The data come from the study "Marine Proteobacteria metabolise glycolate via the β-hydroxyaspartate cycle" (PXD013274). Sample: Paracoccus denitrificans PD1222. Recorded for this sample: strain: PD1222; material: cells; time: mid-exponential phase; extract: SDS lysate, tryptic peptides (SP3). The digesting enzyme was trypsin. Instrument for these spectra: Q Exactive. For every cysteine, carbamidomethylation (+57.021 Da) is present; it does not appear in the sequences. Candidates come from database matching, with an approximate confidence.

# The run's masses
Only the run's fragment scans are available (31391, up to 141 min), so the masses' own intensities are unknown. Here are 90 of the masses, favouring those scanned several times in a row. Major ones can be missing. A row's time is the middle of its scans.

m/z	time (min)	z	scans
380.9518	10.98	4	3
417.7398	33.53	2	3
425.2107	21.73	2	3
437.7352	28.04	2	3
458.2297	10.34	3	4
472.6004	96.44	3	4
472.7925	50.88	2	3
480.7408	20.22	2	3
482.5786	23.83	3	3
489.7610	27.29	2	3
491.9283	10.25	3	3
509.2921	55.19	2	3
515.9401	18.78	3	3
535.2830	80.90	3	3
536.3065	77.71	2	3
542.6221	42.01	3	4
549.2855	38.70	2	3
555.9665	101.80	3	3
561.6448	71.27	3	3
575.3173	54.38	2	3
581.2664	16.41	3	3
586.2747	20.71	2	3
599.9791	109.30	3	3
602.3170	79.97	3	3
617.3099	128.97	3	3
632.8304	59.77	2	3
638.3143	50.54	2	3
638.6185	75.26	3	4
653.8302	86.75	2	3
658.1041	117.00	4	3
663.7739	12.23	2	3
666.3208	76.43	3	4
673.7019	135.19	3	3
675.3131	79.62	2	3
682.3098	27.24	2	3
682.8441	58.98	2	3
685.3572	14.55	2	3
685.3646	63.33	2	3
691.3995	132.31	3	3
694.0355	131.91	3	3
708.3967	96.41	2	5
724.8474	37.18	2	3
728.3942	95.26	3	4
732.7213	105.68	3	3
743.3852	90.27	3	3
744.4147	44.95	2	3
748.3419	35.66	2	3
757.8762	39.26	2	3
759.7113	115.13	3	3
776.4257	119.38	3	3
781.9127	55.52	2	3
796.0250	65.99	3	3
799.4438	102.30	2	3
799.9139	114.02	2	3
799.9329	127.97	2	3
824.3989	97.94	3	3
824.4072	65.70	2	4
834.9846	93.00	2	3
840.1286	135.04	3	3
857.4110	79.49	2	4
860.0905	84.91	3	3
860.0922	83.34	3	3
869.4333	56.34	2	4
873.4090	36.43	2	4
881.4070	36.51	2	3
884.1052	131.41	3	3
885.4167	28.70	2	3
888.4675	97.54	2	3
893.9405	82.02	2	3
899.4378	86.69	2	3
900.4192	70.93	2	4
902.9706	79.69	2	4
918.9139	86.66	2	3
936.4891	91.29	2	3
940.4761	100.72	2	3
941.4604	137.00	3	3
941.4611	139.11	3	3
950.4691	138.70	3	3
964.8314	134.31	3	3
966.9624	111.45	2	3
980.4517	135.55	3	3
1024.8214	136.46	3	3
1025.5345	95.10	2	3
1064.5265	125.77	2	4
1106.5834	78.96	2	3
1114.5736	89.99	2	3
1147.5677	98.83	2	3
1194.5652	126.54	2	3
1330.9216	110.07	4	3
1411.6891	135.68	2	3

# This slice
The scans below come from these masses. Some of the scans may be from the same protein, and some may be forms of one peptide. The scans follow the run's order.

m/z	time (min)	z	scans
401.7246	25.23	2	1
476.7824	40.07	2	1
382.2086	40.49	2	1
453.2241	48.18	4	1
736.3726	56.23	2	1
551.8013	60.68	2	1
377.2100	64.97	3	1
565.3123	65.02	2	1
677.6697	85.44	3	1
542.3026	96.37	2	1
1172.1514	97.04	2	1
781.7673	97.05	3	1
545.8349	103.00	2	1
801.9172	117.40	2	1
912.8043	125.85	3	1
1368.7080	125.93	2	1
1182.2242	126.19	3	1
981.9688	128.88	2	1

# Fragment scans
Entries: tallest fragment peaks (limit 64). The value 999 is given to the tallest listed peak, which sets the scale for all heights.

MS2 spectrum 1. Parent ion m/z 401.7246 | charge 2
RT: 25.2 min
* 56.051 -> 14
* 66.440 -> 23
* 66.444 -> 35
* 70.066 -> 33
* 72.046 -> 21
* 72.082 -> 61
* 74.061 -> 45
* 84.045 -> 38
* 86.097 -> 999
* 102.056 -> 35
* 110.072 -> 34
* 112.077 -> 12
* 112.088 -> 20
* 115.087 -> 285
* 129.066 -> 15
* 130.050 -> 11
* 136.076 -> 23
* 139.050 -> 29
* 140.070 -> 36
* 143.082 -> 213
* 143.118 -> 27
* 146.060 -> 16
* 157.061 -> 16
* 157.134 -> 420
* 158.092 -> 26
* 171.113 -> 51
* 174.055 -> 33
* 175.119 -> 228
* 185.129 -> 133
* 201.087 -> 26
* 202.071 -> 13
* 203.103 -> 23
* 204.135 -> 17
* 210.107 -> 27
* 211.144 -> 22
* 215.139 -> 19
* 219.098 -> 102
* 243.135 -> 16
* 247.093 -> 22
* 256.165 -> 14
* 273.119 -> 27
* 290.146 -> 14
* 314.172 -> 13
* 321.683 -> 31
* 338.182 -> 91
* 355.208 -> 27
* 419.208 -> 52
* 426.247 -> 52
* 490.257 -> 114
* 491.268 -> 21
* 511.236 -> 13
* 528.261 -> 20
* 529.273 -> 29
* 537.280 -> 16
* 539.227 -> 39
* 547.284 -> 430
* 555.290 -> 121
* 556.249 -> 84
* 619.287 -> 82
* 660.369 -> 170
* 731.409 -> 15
Call: AALGSLDR [99%]
Source protein: Endoribonuclease L-PSP (Pden_2736, A1B5M6)
What each peak is: 175.119 (y1 +R), 290.146 (y2 +D), 490.257 (y4 +SL), 547.284 (y5 +G), 660.369 (y6 +L), 731.409 (y7 +A), 143.082 (b2 +AA), 256.165 (b3 +L), 158.092 (y1-NH3), 273.119 (y2-NH3), 529.273 (y5-H2O), 321.683 (y6-H2O^2), 115.087 (a2), 143.118 (internal-LG-CO), 157.134 (internal-AL-CO), 171.113 (internal-LG), 185.129 (internal-AL), 86.097 (L/I immonium), 112.088 (R-NH3 immonium)

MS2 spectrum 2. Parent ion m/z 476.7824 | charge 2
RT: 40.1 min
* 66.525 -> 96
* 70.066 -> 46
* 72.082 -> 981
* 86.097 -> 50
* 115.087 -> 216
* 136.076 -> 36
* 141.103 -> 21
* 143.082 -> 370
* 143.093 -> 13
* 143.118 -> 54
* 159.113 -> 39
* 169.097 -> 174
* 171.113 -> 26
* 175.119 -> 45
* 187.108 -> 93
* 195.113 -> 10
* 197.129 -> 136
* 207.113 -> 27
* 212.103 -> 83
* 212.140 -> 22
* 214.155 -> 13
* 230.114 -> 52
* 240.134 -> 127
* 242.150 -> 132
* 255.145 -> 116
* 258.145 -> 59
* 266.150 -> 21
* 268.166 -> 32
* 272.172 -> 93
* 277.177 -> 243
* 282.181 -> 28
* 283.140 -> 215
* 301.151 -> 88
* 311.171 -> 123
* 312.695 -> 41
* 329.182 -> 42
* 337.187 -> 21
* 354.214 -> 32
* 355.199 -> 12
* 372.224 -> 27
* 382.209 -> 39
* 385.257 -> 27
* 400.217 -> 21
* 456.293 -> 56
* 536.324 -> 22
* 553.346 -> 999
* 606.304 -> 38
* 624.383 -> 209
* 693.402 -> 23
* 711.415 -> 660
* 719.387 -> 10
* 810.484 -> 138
Call: AAVSAPALPR [99%]
Source protein: Endoribonuclease L-PSP (Pden_2736, A1B5M6)
What each peak is: 175.119 (y1 +R), 272.172 (y2 +P), 385.257 (y3 +L), 456.293 (y4 +A), 553.346 (y5 +P), 277.177 (y5^2), 624.383 (y6 +A), 312.695 (y6^2), 711.415 (y7 +S), 810.484 (y8 +V), 143.082 (b2 +AA), 242.150 (b3 +V), 329.182 (b4 +S), 400.217 (b5 +A), 255.145 (y2-NH3), 536.324 (y5-NH3), 693.402 (y7-H2O), 311.171 (b4-H2O), 382.209 (b5-H2O), 115.087 (a2), 214.155 (a3), 372.224 (a5), 141.103 (internal-AP-CO), 143.118 (internal-AV-CO), 159.113 (internal-VS-CO), 169.097 (internal-AP), 171.113 (internal-AV), 187.108 (internal-VS), 240.134 (internal-APA), 258.145 (internal-AVS), 282.181 (internal-PAL), 355.199 (internal-VSAP), 70.066 (P immonium), 72.082 (V immonium), 86.097 (L/I immonium)

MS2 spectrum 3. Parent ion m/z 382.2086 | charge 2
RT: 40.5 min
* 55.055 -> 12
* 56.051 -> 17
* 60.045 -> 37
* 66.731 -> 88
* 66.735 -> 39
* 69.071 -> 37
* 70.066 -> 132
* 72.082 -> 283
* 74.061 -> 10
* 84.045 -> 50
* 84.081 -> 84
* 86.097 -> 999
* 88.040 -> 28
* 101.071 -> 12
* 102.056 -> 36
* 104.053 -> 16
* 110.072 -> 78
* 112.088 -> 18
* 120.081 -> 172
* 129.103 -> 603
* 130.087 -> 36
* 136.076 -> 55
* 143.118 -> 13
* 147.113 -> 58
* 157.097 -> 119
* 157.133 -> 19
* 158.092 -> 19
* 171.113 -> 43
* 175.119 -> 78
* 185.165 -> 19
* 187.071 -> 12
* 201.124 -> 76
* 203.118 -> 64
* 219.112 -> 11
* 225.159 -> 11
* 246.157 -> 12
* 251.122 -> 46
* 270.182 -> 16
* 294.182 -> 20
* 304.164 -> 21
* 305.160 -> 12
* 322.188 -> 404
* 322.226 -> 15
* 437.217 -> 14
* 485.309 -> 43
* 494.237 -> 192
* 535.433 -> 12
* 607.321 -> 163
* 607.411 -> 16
Call: GVIGDFR [99%]
Source protein: Kynureninase (kynU, A1B5B3)
What each peak is: 175.119 (y1 +R), 322.188 (y2 +F), 437.217 (y3 +D), 494.237 (y4 +G), 607.321 (y5 +I), 304.164 (y5^2), 157.097 (b2 +GV), 270.182 (b3 +I), 158.092 (y1-NH3), 305.160 (y2-NH3), 129.103 (a2), 143.118 (internal-IG-CO), 171.113 (internal-IG), 72.082 (V immonium), 86.097 (L/I immonium), 88.040 (D immonium), 112.088 (R-NH3 immonium), 120.081 (F immonium)

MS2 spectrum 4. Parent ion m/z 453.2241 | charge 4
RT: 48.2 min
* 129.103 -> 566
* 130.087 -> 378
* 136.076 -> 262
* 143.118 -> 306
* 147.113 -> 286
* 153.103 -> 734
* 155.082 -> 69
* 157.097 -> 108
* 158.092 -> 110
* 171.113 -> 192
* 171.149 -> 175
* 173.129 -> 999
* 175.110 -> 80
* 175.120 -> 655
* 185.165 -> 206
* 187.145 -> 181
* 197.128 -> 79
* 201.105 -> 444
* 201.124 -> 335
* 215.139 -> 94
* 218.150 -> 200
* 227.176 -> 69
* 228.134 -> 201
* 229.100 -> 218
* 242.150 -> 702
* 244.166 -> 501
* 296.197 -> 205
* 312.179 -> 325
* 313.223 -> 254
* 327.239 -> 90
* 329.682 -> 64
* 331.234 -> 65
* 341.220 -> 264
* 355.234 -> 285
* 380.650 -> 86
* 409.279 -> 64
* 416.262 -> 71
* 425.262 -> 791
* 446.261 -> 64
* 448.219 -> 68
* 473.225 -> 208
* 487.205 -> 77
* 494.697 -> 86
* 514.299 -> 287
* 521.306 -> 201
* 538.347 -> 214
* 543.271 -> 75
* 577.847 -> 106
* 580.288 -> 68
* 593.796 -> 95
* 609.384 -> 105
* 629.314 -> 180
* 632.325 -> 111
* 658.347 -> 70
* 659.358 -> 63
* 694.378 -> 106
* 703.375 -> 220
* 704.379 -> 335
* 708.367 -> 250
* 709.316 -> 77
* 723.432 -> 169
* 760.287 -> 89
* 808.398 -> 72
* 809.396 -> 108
Call: PMPM(+15.99)RDDEVNAILHR [90%]
Source protein: Transcription termination/antitermination protein NusG (nusG, A1B010)
What each peak is: 175.120 (y1 +R), 312.179 (y2 +H), 425.262 (y3 +L), 538.347 (y4 +I), 609.384 (y5 +A), 723.432 (y6 +N), 229.100 (b2 +PM), 494.697 (b8^2), 158.092 (y1-NH3), 201.105 (a2)

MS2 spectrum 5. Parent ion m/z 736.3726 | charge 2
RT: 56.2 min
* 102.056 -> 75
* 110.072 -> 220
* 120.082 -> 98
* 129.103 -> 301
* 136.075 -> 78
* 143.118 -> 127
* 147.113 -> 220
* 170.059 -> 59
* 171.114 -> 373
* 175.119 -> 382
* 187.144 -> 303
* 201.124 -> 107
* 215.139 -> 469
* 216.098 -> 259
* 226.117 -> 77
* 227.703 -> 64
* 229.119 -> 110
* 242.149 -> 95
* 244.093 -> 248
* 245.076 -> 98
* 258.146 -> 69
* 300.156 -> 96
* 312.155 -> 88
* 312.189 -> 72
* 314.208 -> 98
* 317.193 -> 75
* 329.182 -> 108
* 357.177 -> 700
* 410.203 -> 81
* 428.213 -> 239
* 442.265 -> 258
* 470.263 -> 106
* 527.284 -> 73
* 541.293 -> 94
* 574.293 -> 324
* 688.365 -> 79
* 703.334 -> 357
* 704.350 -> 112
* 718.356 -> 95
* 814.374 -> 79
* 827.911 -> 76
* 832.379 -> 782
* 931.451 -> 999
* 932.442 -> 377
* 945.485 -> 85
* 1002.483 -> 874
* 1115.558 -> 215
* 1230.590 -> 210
Call: LGADLAVEEGAEAAR [99%]
Source protein: Endoribonuclease L-PSP (Pden_2736, A1B5M6)
What each peak is: 175.119 (y1 +R), 317.193 (y3 +AA), 574.293 (y6 +GAE), 703.334 (y7 +E), 832.379 (y8 +E), 931.451 (y9 +V), 1002.483 (y10 +A), 1115.558 (y11 +L), 1230.590 (y12 +D), 171.114 (b2 +LG), 242.149 (b3 +A), 357.177 (b4 +D), 470.263 (b5 +L), 541.293 (b6 +A), 814.374 (y8-H2O), 143.118 (a2), 329.182 (a4), 442.265 (a5), 201.124 (internal-DL-CO), 229.119 (internal-DL), 244.093 (internal-GAD), 300.156 (internal-ADL), 102.056 (E immonium)

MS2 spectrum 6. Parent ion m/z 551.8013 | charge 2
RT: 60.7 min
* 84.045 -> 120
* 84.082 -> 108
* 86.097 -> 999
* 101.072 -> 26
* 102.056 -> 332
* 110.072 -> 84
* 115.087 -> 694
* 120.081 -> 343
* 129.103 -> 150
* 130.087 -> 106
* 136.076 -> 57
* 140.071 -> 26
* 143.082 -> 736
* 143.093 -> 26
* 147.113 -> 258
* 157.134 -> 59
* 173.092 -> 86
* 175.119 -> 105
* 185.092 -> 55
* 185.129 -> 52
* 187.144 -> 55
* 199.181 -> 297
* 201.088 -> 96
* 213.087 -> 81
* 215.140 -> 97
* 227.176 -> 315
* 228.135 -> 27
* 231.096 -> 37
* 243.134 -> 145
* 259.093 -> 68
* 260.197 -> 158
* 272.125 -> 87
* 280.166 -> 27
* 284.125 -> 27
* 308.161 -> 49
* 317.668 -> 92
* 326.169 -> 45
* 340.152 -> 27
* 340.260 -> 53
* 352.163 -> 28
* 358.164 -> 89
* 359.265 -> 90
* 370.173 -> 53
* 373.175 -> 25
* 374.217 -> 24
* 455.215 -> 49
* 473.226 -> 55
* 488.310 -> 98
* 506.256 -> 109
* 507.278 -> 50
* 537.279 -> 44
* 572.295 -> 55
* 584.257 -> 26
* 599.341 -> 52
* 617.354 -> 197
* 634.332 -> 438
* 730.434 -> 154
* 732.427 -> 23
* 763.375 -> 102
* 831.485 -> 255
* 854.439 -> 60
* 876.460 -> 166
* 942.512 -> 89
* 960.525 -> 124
Call: AAETLEEVLK [99%]
Source protein: Kynureninase (kynU, A1B5B3)
What each peak is: 147.113 (y1 +K), 260.197 (y2 +L), 359.265 (y3 +V), 488.310 (y4 +E), 617.354 (y5 +E), 730.434 (y6 +L), 831.485 (y7 +T), 960.525 (y8 +E), 143.082 (b2 +AA), 272.125 (b3 +E), 373.175 (b4 +T), 129.103 (y1-H2O), 130.087 (y1-NH3), 599.341 (y5-H2O), 942.512 (y8-H2O), 507.278 (y9-H2O^2), 115.087 (a2), 173.092 (internal-AE-CO), 187.144 (internal-TL-CO), 201.088 (internal-AE), 213.087 (internal-ET-H2O), 215.140 (internal-TL), 231.096 (internal-ET), 243.134 (internal-LE), 259.093 (internal-EE), 340.152 (internal-EEV-H2O), 358.164 (internal-EEV), 473.226 (internal-ETLE), 84.045 (E-H2O immonium), 84.082 (K-NH3 immonium), 86.097 (L/I immonium), 102.056 (E immonium)

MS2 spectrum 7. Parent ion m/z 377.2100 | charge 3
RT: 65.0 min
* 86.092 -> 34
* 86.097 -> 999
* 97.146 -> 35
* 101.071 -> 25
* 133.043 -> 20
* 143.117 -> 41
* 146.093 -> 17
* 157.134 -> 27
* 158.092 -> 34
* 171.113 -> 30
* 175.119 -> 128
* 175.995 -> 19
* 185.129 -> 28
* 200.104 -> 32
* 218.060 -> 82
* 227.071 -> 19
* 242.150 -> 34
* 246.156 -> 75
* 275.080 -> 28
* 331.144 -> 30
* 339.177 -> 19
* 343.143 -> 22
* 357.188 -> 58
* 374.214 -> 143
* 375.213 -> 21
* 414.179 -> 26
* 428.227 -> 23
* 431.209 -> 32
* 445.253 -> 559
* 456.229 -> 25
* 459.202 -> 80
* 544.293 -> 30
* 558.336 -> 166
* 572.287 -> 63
Call: GCGLALLAQAR [99%]
Source protein: Endoribonuclease L-PSP (Pden_2736, A1B5M6)
What each peak is: 175.119 (y1 +R), 246.156 (y2 +A), 374.214 (y3 +Q), 445.253 (y4 +A), 558.336 (y5 +L), 218.060 (b2 +GC), 275.080 (b3 +G), 459.202 (b5 +LA), 572.287 (b6 +L), 158.092 (y1-NH3), 357.188 (y3-NH3), 428.227 (y4-NH3), 431.209 (a5), 544.293 (a6), 143.117 (internal-GL-CO), 157.134 (internal-LA-CO), 171.113 (internal-GL), 185.129 (internal-LA), 200.104 (internal-AQ), 242.150 (internal-GLA), 331.144 (internal-CGL), 86.097 (L/I immonium), 101.071 (Q immonium), 133.043 (C(cam) immonium)

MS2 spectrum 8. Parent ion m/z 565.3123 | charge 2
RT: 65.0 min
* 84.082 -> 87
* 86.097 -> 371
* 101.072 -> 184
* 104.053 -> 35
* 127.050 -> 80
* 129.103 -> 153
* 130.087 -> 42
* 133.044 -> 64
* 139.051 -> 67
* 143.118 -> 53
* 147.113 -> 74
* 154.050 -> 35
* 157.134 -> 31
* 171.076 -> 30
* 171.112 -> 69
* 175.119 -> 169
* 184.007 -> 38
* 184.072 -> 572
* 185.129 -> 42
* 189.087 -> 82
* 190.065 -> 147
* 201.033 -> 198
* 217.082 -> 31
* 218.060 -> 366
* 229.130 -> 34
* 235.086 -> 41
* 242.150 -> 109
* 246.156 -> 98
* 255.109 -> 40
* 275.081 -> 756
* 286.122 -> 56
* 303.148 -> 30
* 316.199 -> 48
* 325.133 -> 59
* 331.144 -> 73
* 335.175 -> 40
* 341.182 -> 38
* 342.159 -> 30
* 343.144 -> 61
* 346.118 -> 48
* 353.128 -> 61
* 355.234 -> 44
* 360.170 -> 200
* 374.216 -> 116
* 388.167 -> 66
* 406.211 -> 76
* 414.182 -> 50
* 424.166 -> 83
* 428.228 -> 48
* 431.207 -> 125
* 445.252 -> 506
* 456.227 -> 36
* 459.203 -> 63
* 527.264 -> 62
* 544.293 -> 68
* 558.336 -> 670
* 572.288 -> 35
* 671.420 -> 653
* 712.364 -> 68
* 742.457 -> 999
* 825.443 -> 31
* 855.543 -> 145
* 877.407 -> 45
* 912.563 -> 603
Same neutral mass as scan 7, in a different charge state and at about the same time. Shared peaks include that scan's b3, b5, b6, y1, y2, y3, y4 and y5.
Call: GCGLALLAQAR [99%]
Source protein: Endoribonuclease L-PSP (Pden_2736, A1B5M6)
What each peak is: 175.119 (y1 +R), 246.156 (y2 +A), 374.216 (y3 +Q), 445.252 (y4 +A), 558.336 (y5 +L), 671.420 (y6 +L), 742.457 (y7 +A), 855.543 (y8 +L), 912.563 (y9 +G), 218.060 (b2 +GC), 275.081 (b3 +G), 388.167 (b4 +L), 459.203 (b5 +A), 572.288 (b6 +L), 229.130 (y2-NH3), 428.228 (y4-NH3), 190.065 (a2), 360.170 (a4), 431.207 (a5), 544.293 (a6), 143.118 (internal-GL-CO), 157.134 (internal-LA-CO), 171.112 (internal-GL), 185.129 (internal-LA), 242.150 (internal-GLA), 331.144 (internal-CGL), 355.234 (internal-GLAL), 86.097 (L/I immonium), 101.072 (Q immonium), 133.044 (C(cam) immonium)

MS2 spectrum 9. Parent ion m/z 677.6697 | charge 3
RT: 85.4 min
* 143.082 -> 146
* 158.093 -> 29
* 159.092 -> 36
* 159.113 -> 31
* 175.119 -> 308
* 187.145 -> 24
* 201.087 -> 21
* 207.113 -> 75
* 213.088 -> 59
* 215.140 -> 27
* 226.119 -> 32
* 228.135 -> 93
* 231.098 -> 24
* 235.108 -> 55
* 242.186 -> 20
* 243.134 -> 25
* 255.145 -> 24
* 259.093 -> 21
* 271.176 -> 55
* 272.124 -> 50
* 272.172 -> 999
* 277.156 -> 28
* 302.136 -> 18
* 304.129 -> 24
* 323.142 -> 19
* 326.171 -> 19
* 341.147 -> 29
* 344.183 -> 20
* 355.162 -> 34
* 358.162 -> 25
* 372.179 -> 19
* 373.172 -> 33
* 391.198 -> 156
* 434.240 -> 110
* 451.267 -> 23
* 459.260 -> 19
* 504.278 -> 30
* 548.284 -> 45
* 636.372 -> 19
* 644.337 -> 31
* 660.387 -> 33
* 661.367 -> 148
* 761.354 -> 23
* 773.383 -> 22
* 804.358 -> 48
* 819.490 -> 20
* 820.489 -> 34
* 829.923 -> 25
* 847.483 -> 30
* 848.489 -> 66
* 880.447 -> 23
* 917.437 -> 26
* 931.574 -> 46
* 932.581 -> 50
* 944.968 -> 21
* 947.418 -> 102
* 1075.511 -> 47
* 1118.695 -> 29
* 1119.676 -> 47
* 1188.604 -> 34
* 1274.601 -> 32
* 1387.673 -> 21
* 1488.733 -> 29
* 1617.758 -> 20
Compared with scan 6, this peptide measures about 928.40 Da heavier. Shared peaks include that scan's b2, b3 and b4. Shifted by that mass: that scan's y1 to 1075.511 (y9 here), y2 to 1188.604 (y10 here).
Call: AAETLEEVLKGESWTDPR [99%]
Source protein: Kynureninase (kynU, A1B5B3)
What each peak is: 175.119 (y1 +R), 272.172 (y2 +P), 761.354 (y6), 947.418 (y8 +GE), 1075.511 (y9 +K), 1188.604 (y10 +L), 644.337 (y11^2 +V), 773.383 (y13^2 +EE), 829.923 (y14^2 +L), 880.447 (y15^2 +T), 944.968 (y16^2 +E), 143.082 (b2 +AA), 272.124 (b3 +E), 373.172 (b4 +T), 158.093 (y1-NH3), 255.145 (y2-NH3), 372.179 (y6-H2O^2), 355.162 (b4-H2O), 187.145 (internal-TL-CO), 201.087 (internal-AE), 213.088 (internal-DP), 215.140 (internal-TL), 231.098 (internal-ET), 242.186 (internal-LK), 243.134 (internal-LE), 259.093 (internal-EE), 302.136 (internal-AET), 326.171 (internal-ETL-H2O), 344.183 (internal-ETL), 358.162 (internal-EEV), 159.092 (W immonium)

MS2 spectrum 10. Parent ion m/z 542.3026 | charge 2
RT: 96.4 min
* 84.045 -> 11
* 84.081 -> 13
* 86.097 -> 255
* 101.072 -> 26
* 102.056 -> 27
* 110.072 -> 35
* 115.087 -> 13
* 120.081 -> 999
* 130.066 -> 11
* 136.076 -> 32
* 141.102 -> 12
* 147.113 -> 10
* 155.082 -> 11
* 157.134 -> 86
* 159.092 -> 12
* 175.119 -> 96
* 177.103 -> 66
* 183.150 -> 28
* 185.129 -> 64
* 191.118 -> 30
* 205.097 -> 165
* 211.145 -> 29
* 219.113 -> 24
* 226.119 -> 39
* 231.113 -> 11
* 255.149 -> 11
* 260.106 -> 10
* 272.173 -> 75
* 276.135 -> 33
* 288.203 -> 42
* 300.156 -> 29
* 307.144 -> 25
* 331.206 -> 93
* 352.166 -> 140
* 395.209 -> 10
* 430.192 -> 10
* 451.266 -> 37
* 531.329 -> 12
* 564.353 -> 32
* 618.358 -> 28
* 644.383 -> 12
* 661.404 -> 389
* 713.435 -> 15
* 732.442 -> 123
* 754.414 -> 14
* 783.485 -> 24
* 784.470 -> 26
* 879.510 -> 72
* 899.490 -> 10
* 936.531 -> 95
Call: FGFAPLYLR [99%]
Source protein: Kynureninase (kynU, A1B5B3)
What each peak is: 175.119 (y1 +R), 288.203 (y2 +L), 451.266 (y3 +Y), 564.353 (y4 +L), 661.404 (y5 +P), 331.206 (y5^2), 732.442 (y6 +A), 879.510 (y7 +F), 936.531 (y8 +G), 205.097 (b2 +FG), 352.166 (b3 +F), 644.383 (y5-NH3), 177.103 (a2), 183.150 (internal-PL-CO), 191.118 (internal-FA-CO), 211.145 (internal-PL), 219.113 (internal-FA), 276.135 (internal-GFA), 86.097 (L/I immonium), 120.081 (F immonium), 136.076 (Y immonium)

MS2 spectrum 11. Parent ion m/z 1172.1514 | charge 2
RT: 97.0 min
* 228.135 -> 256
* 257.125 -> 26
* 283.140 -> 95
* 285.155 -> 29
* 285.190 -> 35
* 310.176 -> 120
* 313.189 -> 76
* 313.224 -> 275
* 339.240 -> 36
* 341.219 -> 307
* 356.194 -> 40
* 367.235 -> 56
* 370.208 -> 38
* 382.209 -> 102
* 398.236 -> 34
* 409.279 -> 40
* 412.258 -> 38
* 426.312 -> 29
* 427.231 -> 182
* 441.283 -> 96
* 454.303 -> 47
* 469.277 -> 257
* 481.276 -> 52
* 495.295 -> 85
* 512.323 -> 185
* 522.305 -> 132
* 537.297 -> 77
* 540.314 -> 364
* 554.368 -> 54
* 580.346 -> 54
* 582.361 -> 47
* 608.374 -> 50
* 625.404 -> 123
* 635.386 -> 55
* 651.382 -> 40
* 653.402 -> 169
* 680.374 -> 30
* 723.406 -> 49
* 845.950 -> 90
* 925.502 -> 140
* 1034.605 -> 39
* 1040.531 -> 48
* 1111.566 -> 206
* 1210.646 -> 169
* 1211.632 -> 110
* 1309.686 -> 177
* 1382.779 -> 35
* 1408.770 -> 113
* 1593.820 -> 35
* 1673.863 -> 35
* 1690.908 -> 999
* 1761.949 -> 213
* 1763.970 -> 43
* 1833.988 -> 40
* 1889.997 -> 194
Call: IGGLIGAAPGQVVVADTTSVNIYK [99%]
Source protein: Kynureninase (kynU, A1B5B3)
What each peak is: 310.176 (y2 +YK), 537.297 (y4 +NI), 723.406 (y6 +SV), 925.502 (y8 +TT), 1040.531 (y9 +D), 1111.566 (y10 +A), 1210.646 (y11 +V), 1309.686 (y12 +V), 1408.770 (y13 +V), 1690.908 (y16 +PGQ), 845.950 (y16^2), 1761.949 (y17 +A), 1889.997 (y19 +GA), 228.135 (b3 +IGG), 341.219 (b4 +L), 454.303 (b5 +I), 582.361 (b7 +GA), 653.402 (b8 +A), 1034.605 (b12), 1673.863 (y16-NH3), 635.386 (b8-H2O), 313.224 (a4), 426.312 (a5), 554.368 (a7), 625.404 (a8), 283.140 (internal-PGQ), 285.155 (internal-GQV), 313.189 (internal-IGAA), 382.209 (internal-PGQV), 481.276 (internal-PGQVV), 580.346 (internal-PGQVVV)

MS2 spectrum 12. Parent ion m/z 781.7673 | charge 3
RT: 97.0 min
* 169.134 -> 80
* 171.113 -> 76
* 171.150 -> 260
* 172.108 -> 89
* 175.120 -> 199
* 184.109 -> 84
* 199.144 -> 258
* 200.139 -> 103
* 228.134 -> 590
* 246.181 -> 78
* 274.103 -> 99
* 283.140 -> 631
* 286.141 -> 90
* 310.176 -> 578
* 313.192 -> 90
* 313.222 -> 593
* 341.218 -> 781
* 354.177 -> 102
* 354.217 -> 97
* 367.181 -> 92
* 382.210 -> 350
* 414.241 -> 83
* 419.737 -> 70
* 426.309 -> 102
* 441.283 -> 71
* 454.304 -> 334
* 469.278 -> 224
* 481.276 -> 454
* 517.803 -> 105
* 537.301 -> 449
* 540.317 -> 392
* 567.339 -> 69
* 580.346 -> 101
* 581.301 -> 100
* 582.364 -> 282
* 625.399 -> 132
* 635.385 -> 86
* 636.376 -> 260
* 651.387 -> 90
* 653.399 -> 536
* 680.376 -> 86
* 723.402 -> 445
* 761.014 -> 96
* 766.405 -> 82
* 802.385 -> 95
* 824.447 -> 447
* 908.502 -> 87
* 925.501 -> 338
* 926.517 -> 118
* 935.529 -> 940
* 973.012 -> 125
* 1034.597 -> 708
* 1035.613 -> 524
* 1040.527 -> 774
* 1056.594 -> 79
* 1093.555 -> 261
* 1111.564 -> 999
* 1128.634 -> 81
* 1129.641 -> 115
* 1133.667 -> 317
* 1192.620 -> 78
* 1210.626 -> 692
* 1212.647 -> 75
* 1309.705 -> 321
The same neutral mass as scan 11, in a different charge state and at about the same time. Recurring here: scan 11's y2, y4, y6, y8, y9, y10, y11 and y12.
Call: IGGLIGAAPGQVVVADTTSVNIYK [99%]
Source protein: Kynureninase (kynU, A1B5B3)
What each peak is: 310.176 (y2 +YK), 537.301 (y4 +NI), 636.376 (y5 +V), 723.402 (y6 +S), 824.447 (y7 +T), 925.501 (y8 +T), 1040.527 (y9 +D), 1111.564 (y10 +A), 1210.626 (y11 +V), 1309.705 (y12 +V), 171.113 (b2 +IG), 228.134 (b3 +G), 341.218 (b4 +L), 454.304 (b5 +I), 582.364 (b7 +GA), 653.399 (b8 +A), 935.529 (b11 +PGQ), 1034.597 (b12 +V), 1133.667 (b13 +V), 1093.555 (y10-H2O), 1192.620 (y11-H2O), 635.385 (b8-H2O), 200.139 (a3), 313.222 (a4), 426.309 (a5), 625.399 (a8), 171.150 (internal-VV-CO), 199.144 (internal-VV), 283.140 (internal-PGQ), 286.141 (internal-VAD), 354.177 (internal-APGQ), 382.210 (internal-PGQV), 481.276 (internal-PGQVV), 580.346 (internal-PGQVVV)

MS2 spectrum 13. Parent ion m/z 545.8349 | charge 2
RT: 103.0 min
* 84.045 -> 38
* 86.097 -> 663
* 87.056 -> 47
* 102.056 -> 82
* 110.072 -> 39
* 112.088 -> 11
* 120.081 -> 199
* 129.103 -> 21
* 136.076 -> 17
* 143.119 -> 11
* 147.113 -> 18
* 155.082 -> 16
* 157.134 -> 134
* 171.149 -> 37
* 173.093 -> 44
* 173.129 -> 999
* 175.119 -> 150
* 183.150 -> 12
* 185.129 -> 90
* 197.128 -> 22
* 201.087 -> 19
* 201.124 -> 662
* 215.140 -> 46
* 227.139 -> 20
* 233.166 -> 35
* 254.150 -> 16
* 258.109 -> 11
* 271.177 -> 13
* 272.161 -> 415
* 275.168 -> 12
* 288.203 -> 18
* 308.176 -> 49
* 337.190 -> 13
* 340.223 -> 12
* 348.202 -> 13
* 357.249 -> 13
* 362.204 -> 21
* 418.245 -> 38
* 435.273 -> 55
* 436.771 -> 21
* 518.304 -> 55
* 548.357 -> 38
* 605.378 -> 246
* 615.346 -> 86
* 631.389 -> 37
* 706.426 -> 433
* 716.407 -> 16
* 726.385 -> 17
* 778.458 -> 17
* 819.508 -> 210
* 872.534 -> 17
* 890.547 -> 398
Call: SLALTGLFIR [99%]
Source protein: Kynureninase (kynU, A1B5B3)
What each peak is: 175.119 (y1 +R), 288.203 (y2 +I), 435.273 (y3 +F), 548.357 (y4 +L), 605.378 (y5 +G), 706.426 (y6 +T), 819.508 (y7 +L), 890.547 (y8 +A), 201.124 (b2 +SL), 272.161 (b3 +A), 271.177 (y2-NH3), 418.245 (y3-NH3), 872.534 (y8-H2O), 436.771 (y8-H2O^2), 254.150 (b3-H2O), 173.129 (a2), 157.134 (internal-LA-CO), 185.129 (internal-LA), 197.128 (internal-LT-H2O), 215.140 (internal-LT), 86.097 (L/I immonium), 112.088 (R-NH3 immonium), 120.081 (F immonium)

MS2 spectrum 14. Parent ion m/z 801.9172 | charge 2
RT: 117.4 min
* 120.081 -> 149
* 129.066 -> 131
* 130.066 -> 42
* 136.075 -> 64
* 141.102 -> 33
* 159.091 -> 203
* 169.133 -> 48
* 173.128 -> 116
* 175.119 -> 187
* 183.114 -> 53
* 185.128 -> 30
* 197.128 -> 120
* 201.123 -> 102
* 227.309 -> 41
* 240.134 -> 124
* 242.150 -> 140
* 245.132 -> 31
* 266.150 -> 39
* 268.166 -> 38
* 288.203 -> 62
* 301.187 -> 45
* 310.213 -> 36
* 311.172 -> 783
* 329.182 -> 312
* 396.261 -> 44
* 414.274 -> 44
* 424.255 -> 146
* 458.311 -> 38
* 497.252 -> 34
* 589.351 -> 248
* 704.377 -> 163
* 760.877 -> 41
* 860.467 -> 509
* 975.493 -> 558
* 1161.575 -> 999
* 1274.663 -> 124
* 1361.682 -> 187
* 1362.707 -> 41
Call: GALSIWDGVDMAVLR [99%]
Source protein: Kynureninase (kynU, A1B5B3)
What each peak is: 175.119 (y1 +R), 288.203 (y2 +L), 458.311 (y4 +AV), 589.351 (y5 +M), 704.377 (y6 +D), 860.467 (y8 +GV), 975.493 (y9 +D), 1161.575 (y10 +W), 1274.663 (y11 +I), 1361.682 (y12 +S), 129.066 (b2 +GA), 242.150 (b3 +L), 329.182 (b4 +S), 311.172 (b4-H2O), 424.255 (b5-H2O), 301.187 (a4), 173.128 (internal-LS-CO), 183.114 (internal-LS-H2O), 185.128 (internal-AL), 201.123 (internal-LS), 159.091 (W immonium)

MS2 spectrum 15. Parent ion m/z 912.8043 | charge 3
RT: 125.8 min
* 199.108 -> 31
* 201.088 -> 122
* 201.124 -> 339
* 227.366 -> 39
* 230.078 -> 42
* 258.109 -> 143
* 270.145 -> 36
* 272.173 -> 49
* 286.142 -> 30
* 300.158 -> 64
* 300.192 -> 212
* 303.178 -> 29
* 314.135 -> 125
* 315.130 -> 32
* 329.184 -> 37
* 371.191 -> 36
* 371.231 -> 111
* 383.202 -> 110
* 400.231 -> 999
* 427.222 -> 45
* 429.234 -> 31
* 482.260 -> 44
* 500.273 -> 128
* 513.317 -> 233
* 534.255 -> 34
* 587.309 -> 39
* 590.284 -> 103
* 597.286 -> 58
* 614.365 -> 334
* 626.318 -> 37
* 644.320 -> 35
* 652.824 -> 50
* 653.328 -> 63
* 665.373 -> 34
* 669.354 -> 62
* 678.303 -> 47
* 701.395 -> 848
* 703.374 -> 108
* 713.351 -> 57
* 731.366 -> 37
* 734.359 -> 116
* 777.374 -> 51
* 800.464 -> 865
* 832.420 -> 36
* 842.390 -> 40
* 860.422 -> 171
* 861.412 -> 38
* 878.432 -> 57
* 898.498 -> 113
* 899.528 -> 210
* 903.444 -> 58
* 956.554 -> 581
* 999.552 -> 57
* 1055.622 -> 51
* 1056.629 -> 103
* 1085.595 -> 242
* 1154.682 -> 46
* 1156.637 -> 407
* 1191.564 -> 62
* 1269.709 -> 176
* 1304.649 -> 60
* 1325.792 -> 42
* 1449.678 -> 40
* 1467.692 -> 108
Call: TVVAESGSFPTDLYIAEGVVSTLPGAR [99%]
Source protein: Kynureninase (kynU, A1B5B3)
What each peak is: 303.178 (y3 +GAR), 400.231 (y4 +P), 513.317 (y5 +L), 614.365 (y6 +T), 701.395 (y7 +S), 800.464 (y8 +V), 899.528 (y9 +V), 956.554 (y10 +G), 1085.595 (y11 +E), 1156.637 (y12 +A), 1269.709 (y13 +I), 201.124 (b2 +TV), 300.192 (b3 +V), 371.231 (b4 +A), 500.273 (b5 +E), 587.309 (b6 +S), 644.320 (b7 +G), 731.366 (b8 +S), 878.432 (b9 +F), 1191.564 (b12 +PTD), 1304.649 (b13 +L), 1467.692 (b14 +Y), 383.202 (y4-NH3), 482.260 (b5-H2O), 626.318 (b7-H2O), 713.351 (b8-H2O), 860.422 (b9-H2O), 1449.678 (b14-H2O), 199.108 (internal-PT), 201.088 (internal-AE), 258.109 (internal-AEG), 286.142 (internal-EGV), 300.158 (internal-VAE), 314.135 (internal-PTD), 371.191 (internal-IAEG), 427.222 (internal-PTDL), 590.284 (internal-PTDLY)

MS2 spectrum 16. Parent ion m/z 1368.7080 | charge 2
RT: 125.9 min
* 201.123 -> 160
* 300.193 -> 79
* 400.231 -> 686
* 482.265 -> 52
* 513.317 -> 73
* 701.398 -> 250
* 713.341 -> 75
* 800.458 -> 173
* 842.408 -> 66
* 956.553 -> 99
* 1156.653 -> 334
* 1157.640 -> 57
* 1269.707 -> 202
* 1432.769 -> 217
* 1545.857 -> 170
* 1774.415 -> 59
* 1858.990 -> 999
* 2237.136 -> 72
The same neutral mass as scan 15, at another charge and at about the same time. The peaks in common include scan 15's b3, y4, y5, y7, y8, y10, y12 and y13.
Call: TVVAESGSFPTDLYIAEGVVSTLPGAR [99%]
Source protein: Kynureninase (kynU, A1B5B3)
What each peak is: 400.231 (y4), 513.317 (y5 +L), 701.398 (y7 +ST), 800.458 (y8 +V), 956.553 (y10 +GV), 1156.653 (y12 +AE), 1269.707 (y13 +I), 1432.769 (y14 +Y), 1545.857 (y15 +L), 1858.990 (y18 +PTD), 2237.136 (y22), 201.123 (b2 +TV), 300.193 (b3 +V), 482.265 (b5-H2O), 713.341 (b8-H2O)

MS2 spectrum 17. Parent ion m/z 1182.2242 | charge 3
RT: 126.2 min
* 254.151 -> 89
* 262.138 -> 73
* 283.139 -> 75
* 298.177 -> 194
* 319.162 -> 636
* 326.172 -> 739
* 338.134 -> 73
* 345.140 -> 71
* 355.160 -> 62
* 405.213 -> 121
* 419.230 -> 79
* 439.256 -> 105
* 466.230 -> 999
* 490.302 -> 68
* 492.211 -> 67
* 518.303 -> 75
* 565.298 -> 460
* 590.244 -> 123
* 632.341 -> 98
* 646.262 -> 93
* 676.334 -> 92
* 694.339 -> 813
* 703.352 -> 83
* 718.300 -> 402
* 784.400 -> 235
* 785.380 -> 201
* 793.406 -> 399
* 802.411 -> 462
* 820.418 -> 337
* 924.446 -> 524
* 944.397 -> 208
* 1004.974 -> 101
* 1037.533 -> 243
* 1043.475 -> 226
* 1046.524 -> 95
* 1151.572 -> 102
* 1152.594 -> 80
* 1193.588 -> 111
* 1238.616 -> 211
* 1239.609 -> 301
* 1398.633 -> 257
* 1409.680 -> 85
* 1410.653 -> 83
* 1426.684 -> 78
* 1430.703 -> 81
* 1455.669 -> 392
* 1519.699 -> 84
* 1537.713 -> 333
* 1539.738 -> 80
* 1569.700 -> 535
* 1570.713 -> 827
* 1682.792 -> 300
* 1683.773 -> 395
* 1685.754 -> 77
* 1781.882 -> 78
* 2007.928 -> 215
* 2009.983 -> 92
Call: LTGFVNSTPEFTDQPEVINGCSNLMVEVFGDK [99%]
Source protein: Endoribonuclease L-PSP (Pden_2736, A1B5M6)
What each peak is: 262.138 (y2 +DK), 319.162 (y3 +G), 466.230 (y4 +F), 565.298 (y5 +V), 694.339 (y6 +E), 793.406 (y7 +V), 924.446 (y8 +M), 1037.533 (y9 +L), 1151.572 (y10 +N), 1238.616 (y11 +S), 1398.633 (y12 +C), 1455.669 (y13 +G), 1569.700 (y14 +N), 1682.792 (y15 +I), 1781.882 (y16 +V), 2007.928 (y18 +PE), 419.230 (b4), 518.303 (b5 +V), 632.341 (b6 +N), 820.418 (b8 +ST), 1046.524 (b10 +PE), 1193.588 (b11 +F), 1409.680 (b13 +TD), 1537.713 (b14 +Q), 676.334 (y6-H2O), 254.151 (b3-H2O), 802.411 (b8-H2O), 1519.699 (b14-H2O), 490.302 (a5), 326.172 (internal-PEV), 345.140 (internal-TDQ), 355.160 (internal-QPE), 405.213 (internal-TGFV), 439.256 (internal-PEVI), 492.211 (internal-FTDQ), 590.244 (internal-PEFTD), 718.300 (internal-PEFTDQ), 1239.609 (y11+i), 1570.713 (y14+i)

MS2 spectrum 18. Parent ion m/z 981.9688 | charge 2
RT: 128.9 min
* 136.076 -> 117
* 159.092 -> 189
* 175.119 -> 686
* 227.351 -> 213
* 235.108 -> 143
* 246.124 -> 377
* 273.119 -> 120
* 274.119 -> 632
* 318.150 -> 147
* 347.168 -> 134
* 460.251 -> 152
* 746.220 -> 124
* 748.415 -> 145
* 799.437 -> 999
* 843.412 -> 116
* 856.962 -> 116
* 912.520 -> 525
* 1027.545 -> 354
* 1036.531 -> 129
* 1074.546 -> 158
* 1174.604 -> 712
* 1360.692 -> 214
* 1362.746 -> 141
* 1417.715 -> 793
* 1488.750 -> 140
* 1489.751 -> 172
Call: SWNSAGWFDLPIELGDR [99%]
Source protein: Kynureninase (kynU, A1B5B3)
What each peak is: 175.119 (y1 +R), 347.168 (y3 +GD), 460.251 (y4 +L), 799.437 (y7 +PIE), 912.520 (y8 +L), 1027.545 (y9 +D), 1174.604 (y10 +F), 1360.692 (y11 +W), 1417.715 (y12 +G), 1488.750 (y13 +A), 274.119 (b2 +SW), 273.119 (y2-NH3), 246.124 (a2), 159.092 (W immonium), 1489.751 (y13+i)

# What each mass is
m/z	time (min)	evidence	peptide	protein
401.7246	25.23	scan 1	AALGSLDR	Endoribonuclease L-PSP (A1B5M6)
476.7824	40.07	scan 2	AAVSAPALPR	Endoribonuclease L-PSP (A1B5M6)
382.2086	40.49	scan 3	GVIGDFR	kynU
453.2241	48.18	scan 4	PMPM(+15.99)RDDEVNAILHR	nusG
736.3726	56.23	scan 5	LGADLAVEEGAEAAR	Endoribonuclease L-PSP (A1B5M6)
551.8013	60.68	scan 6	AAETLEEVLK	kynU
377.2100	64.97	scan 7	GCGLALLAQAR	Endoribonuclease L-PSP (A1B5M6)
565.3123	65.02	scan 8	GCGLALLAQAR	Endoribonuclease L-PSP (A1B5M6)
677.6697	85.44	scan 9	AAETLEEVLKGESWTDPR	kynU
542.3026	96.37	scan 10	FGFAPLYLR	kynU
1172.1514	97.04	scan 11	IGGLIGAAPGQVVVADTTSVNIYK	kynU
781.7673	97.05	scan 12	IGGLIGAAPGQVVVADTTSVNIYK	kynU
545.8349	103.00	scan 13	SLALTGLFIR	kynU
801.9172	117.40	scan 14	GALSIWDGVDMAVLR	kynU
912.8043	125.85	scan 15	TVVAESGSFPTDLYIAEGVVSTLPGAR	kynU
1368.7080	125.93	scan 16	TVVAESGSFPTDLYIAEGVVSTLPGAR	kynU
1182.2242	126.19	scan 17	LTGFVNSTPEFTDQPEVINGCSNLMVEVFGDK	Endoribonuclease L-PSP (A1B5M6)
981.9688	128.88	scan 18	SWNSAGWFDLPIELGDR	kynU

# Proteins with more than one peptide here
- Scans 1, 2, 5, 7, 8 and 17: 5 peptides of Endoribonuclease L-PSP (Pden_2736, A1B5M6). These scans cover residues 47-80, 87-118 and 124-133 of its 146 residues.
- Scans 3, 6, 9, 10, 11, 12, 13, 14, 15, 16 and 18: 9 peptides of Kynureninase (kynU, A1B5B3). These scans cover residues 65-105, 119-145, 291-305, 308-317, 361-367, 374-382 and 389-406 of its 414 residues.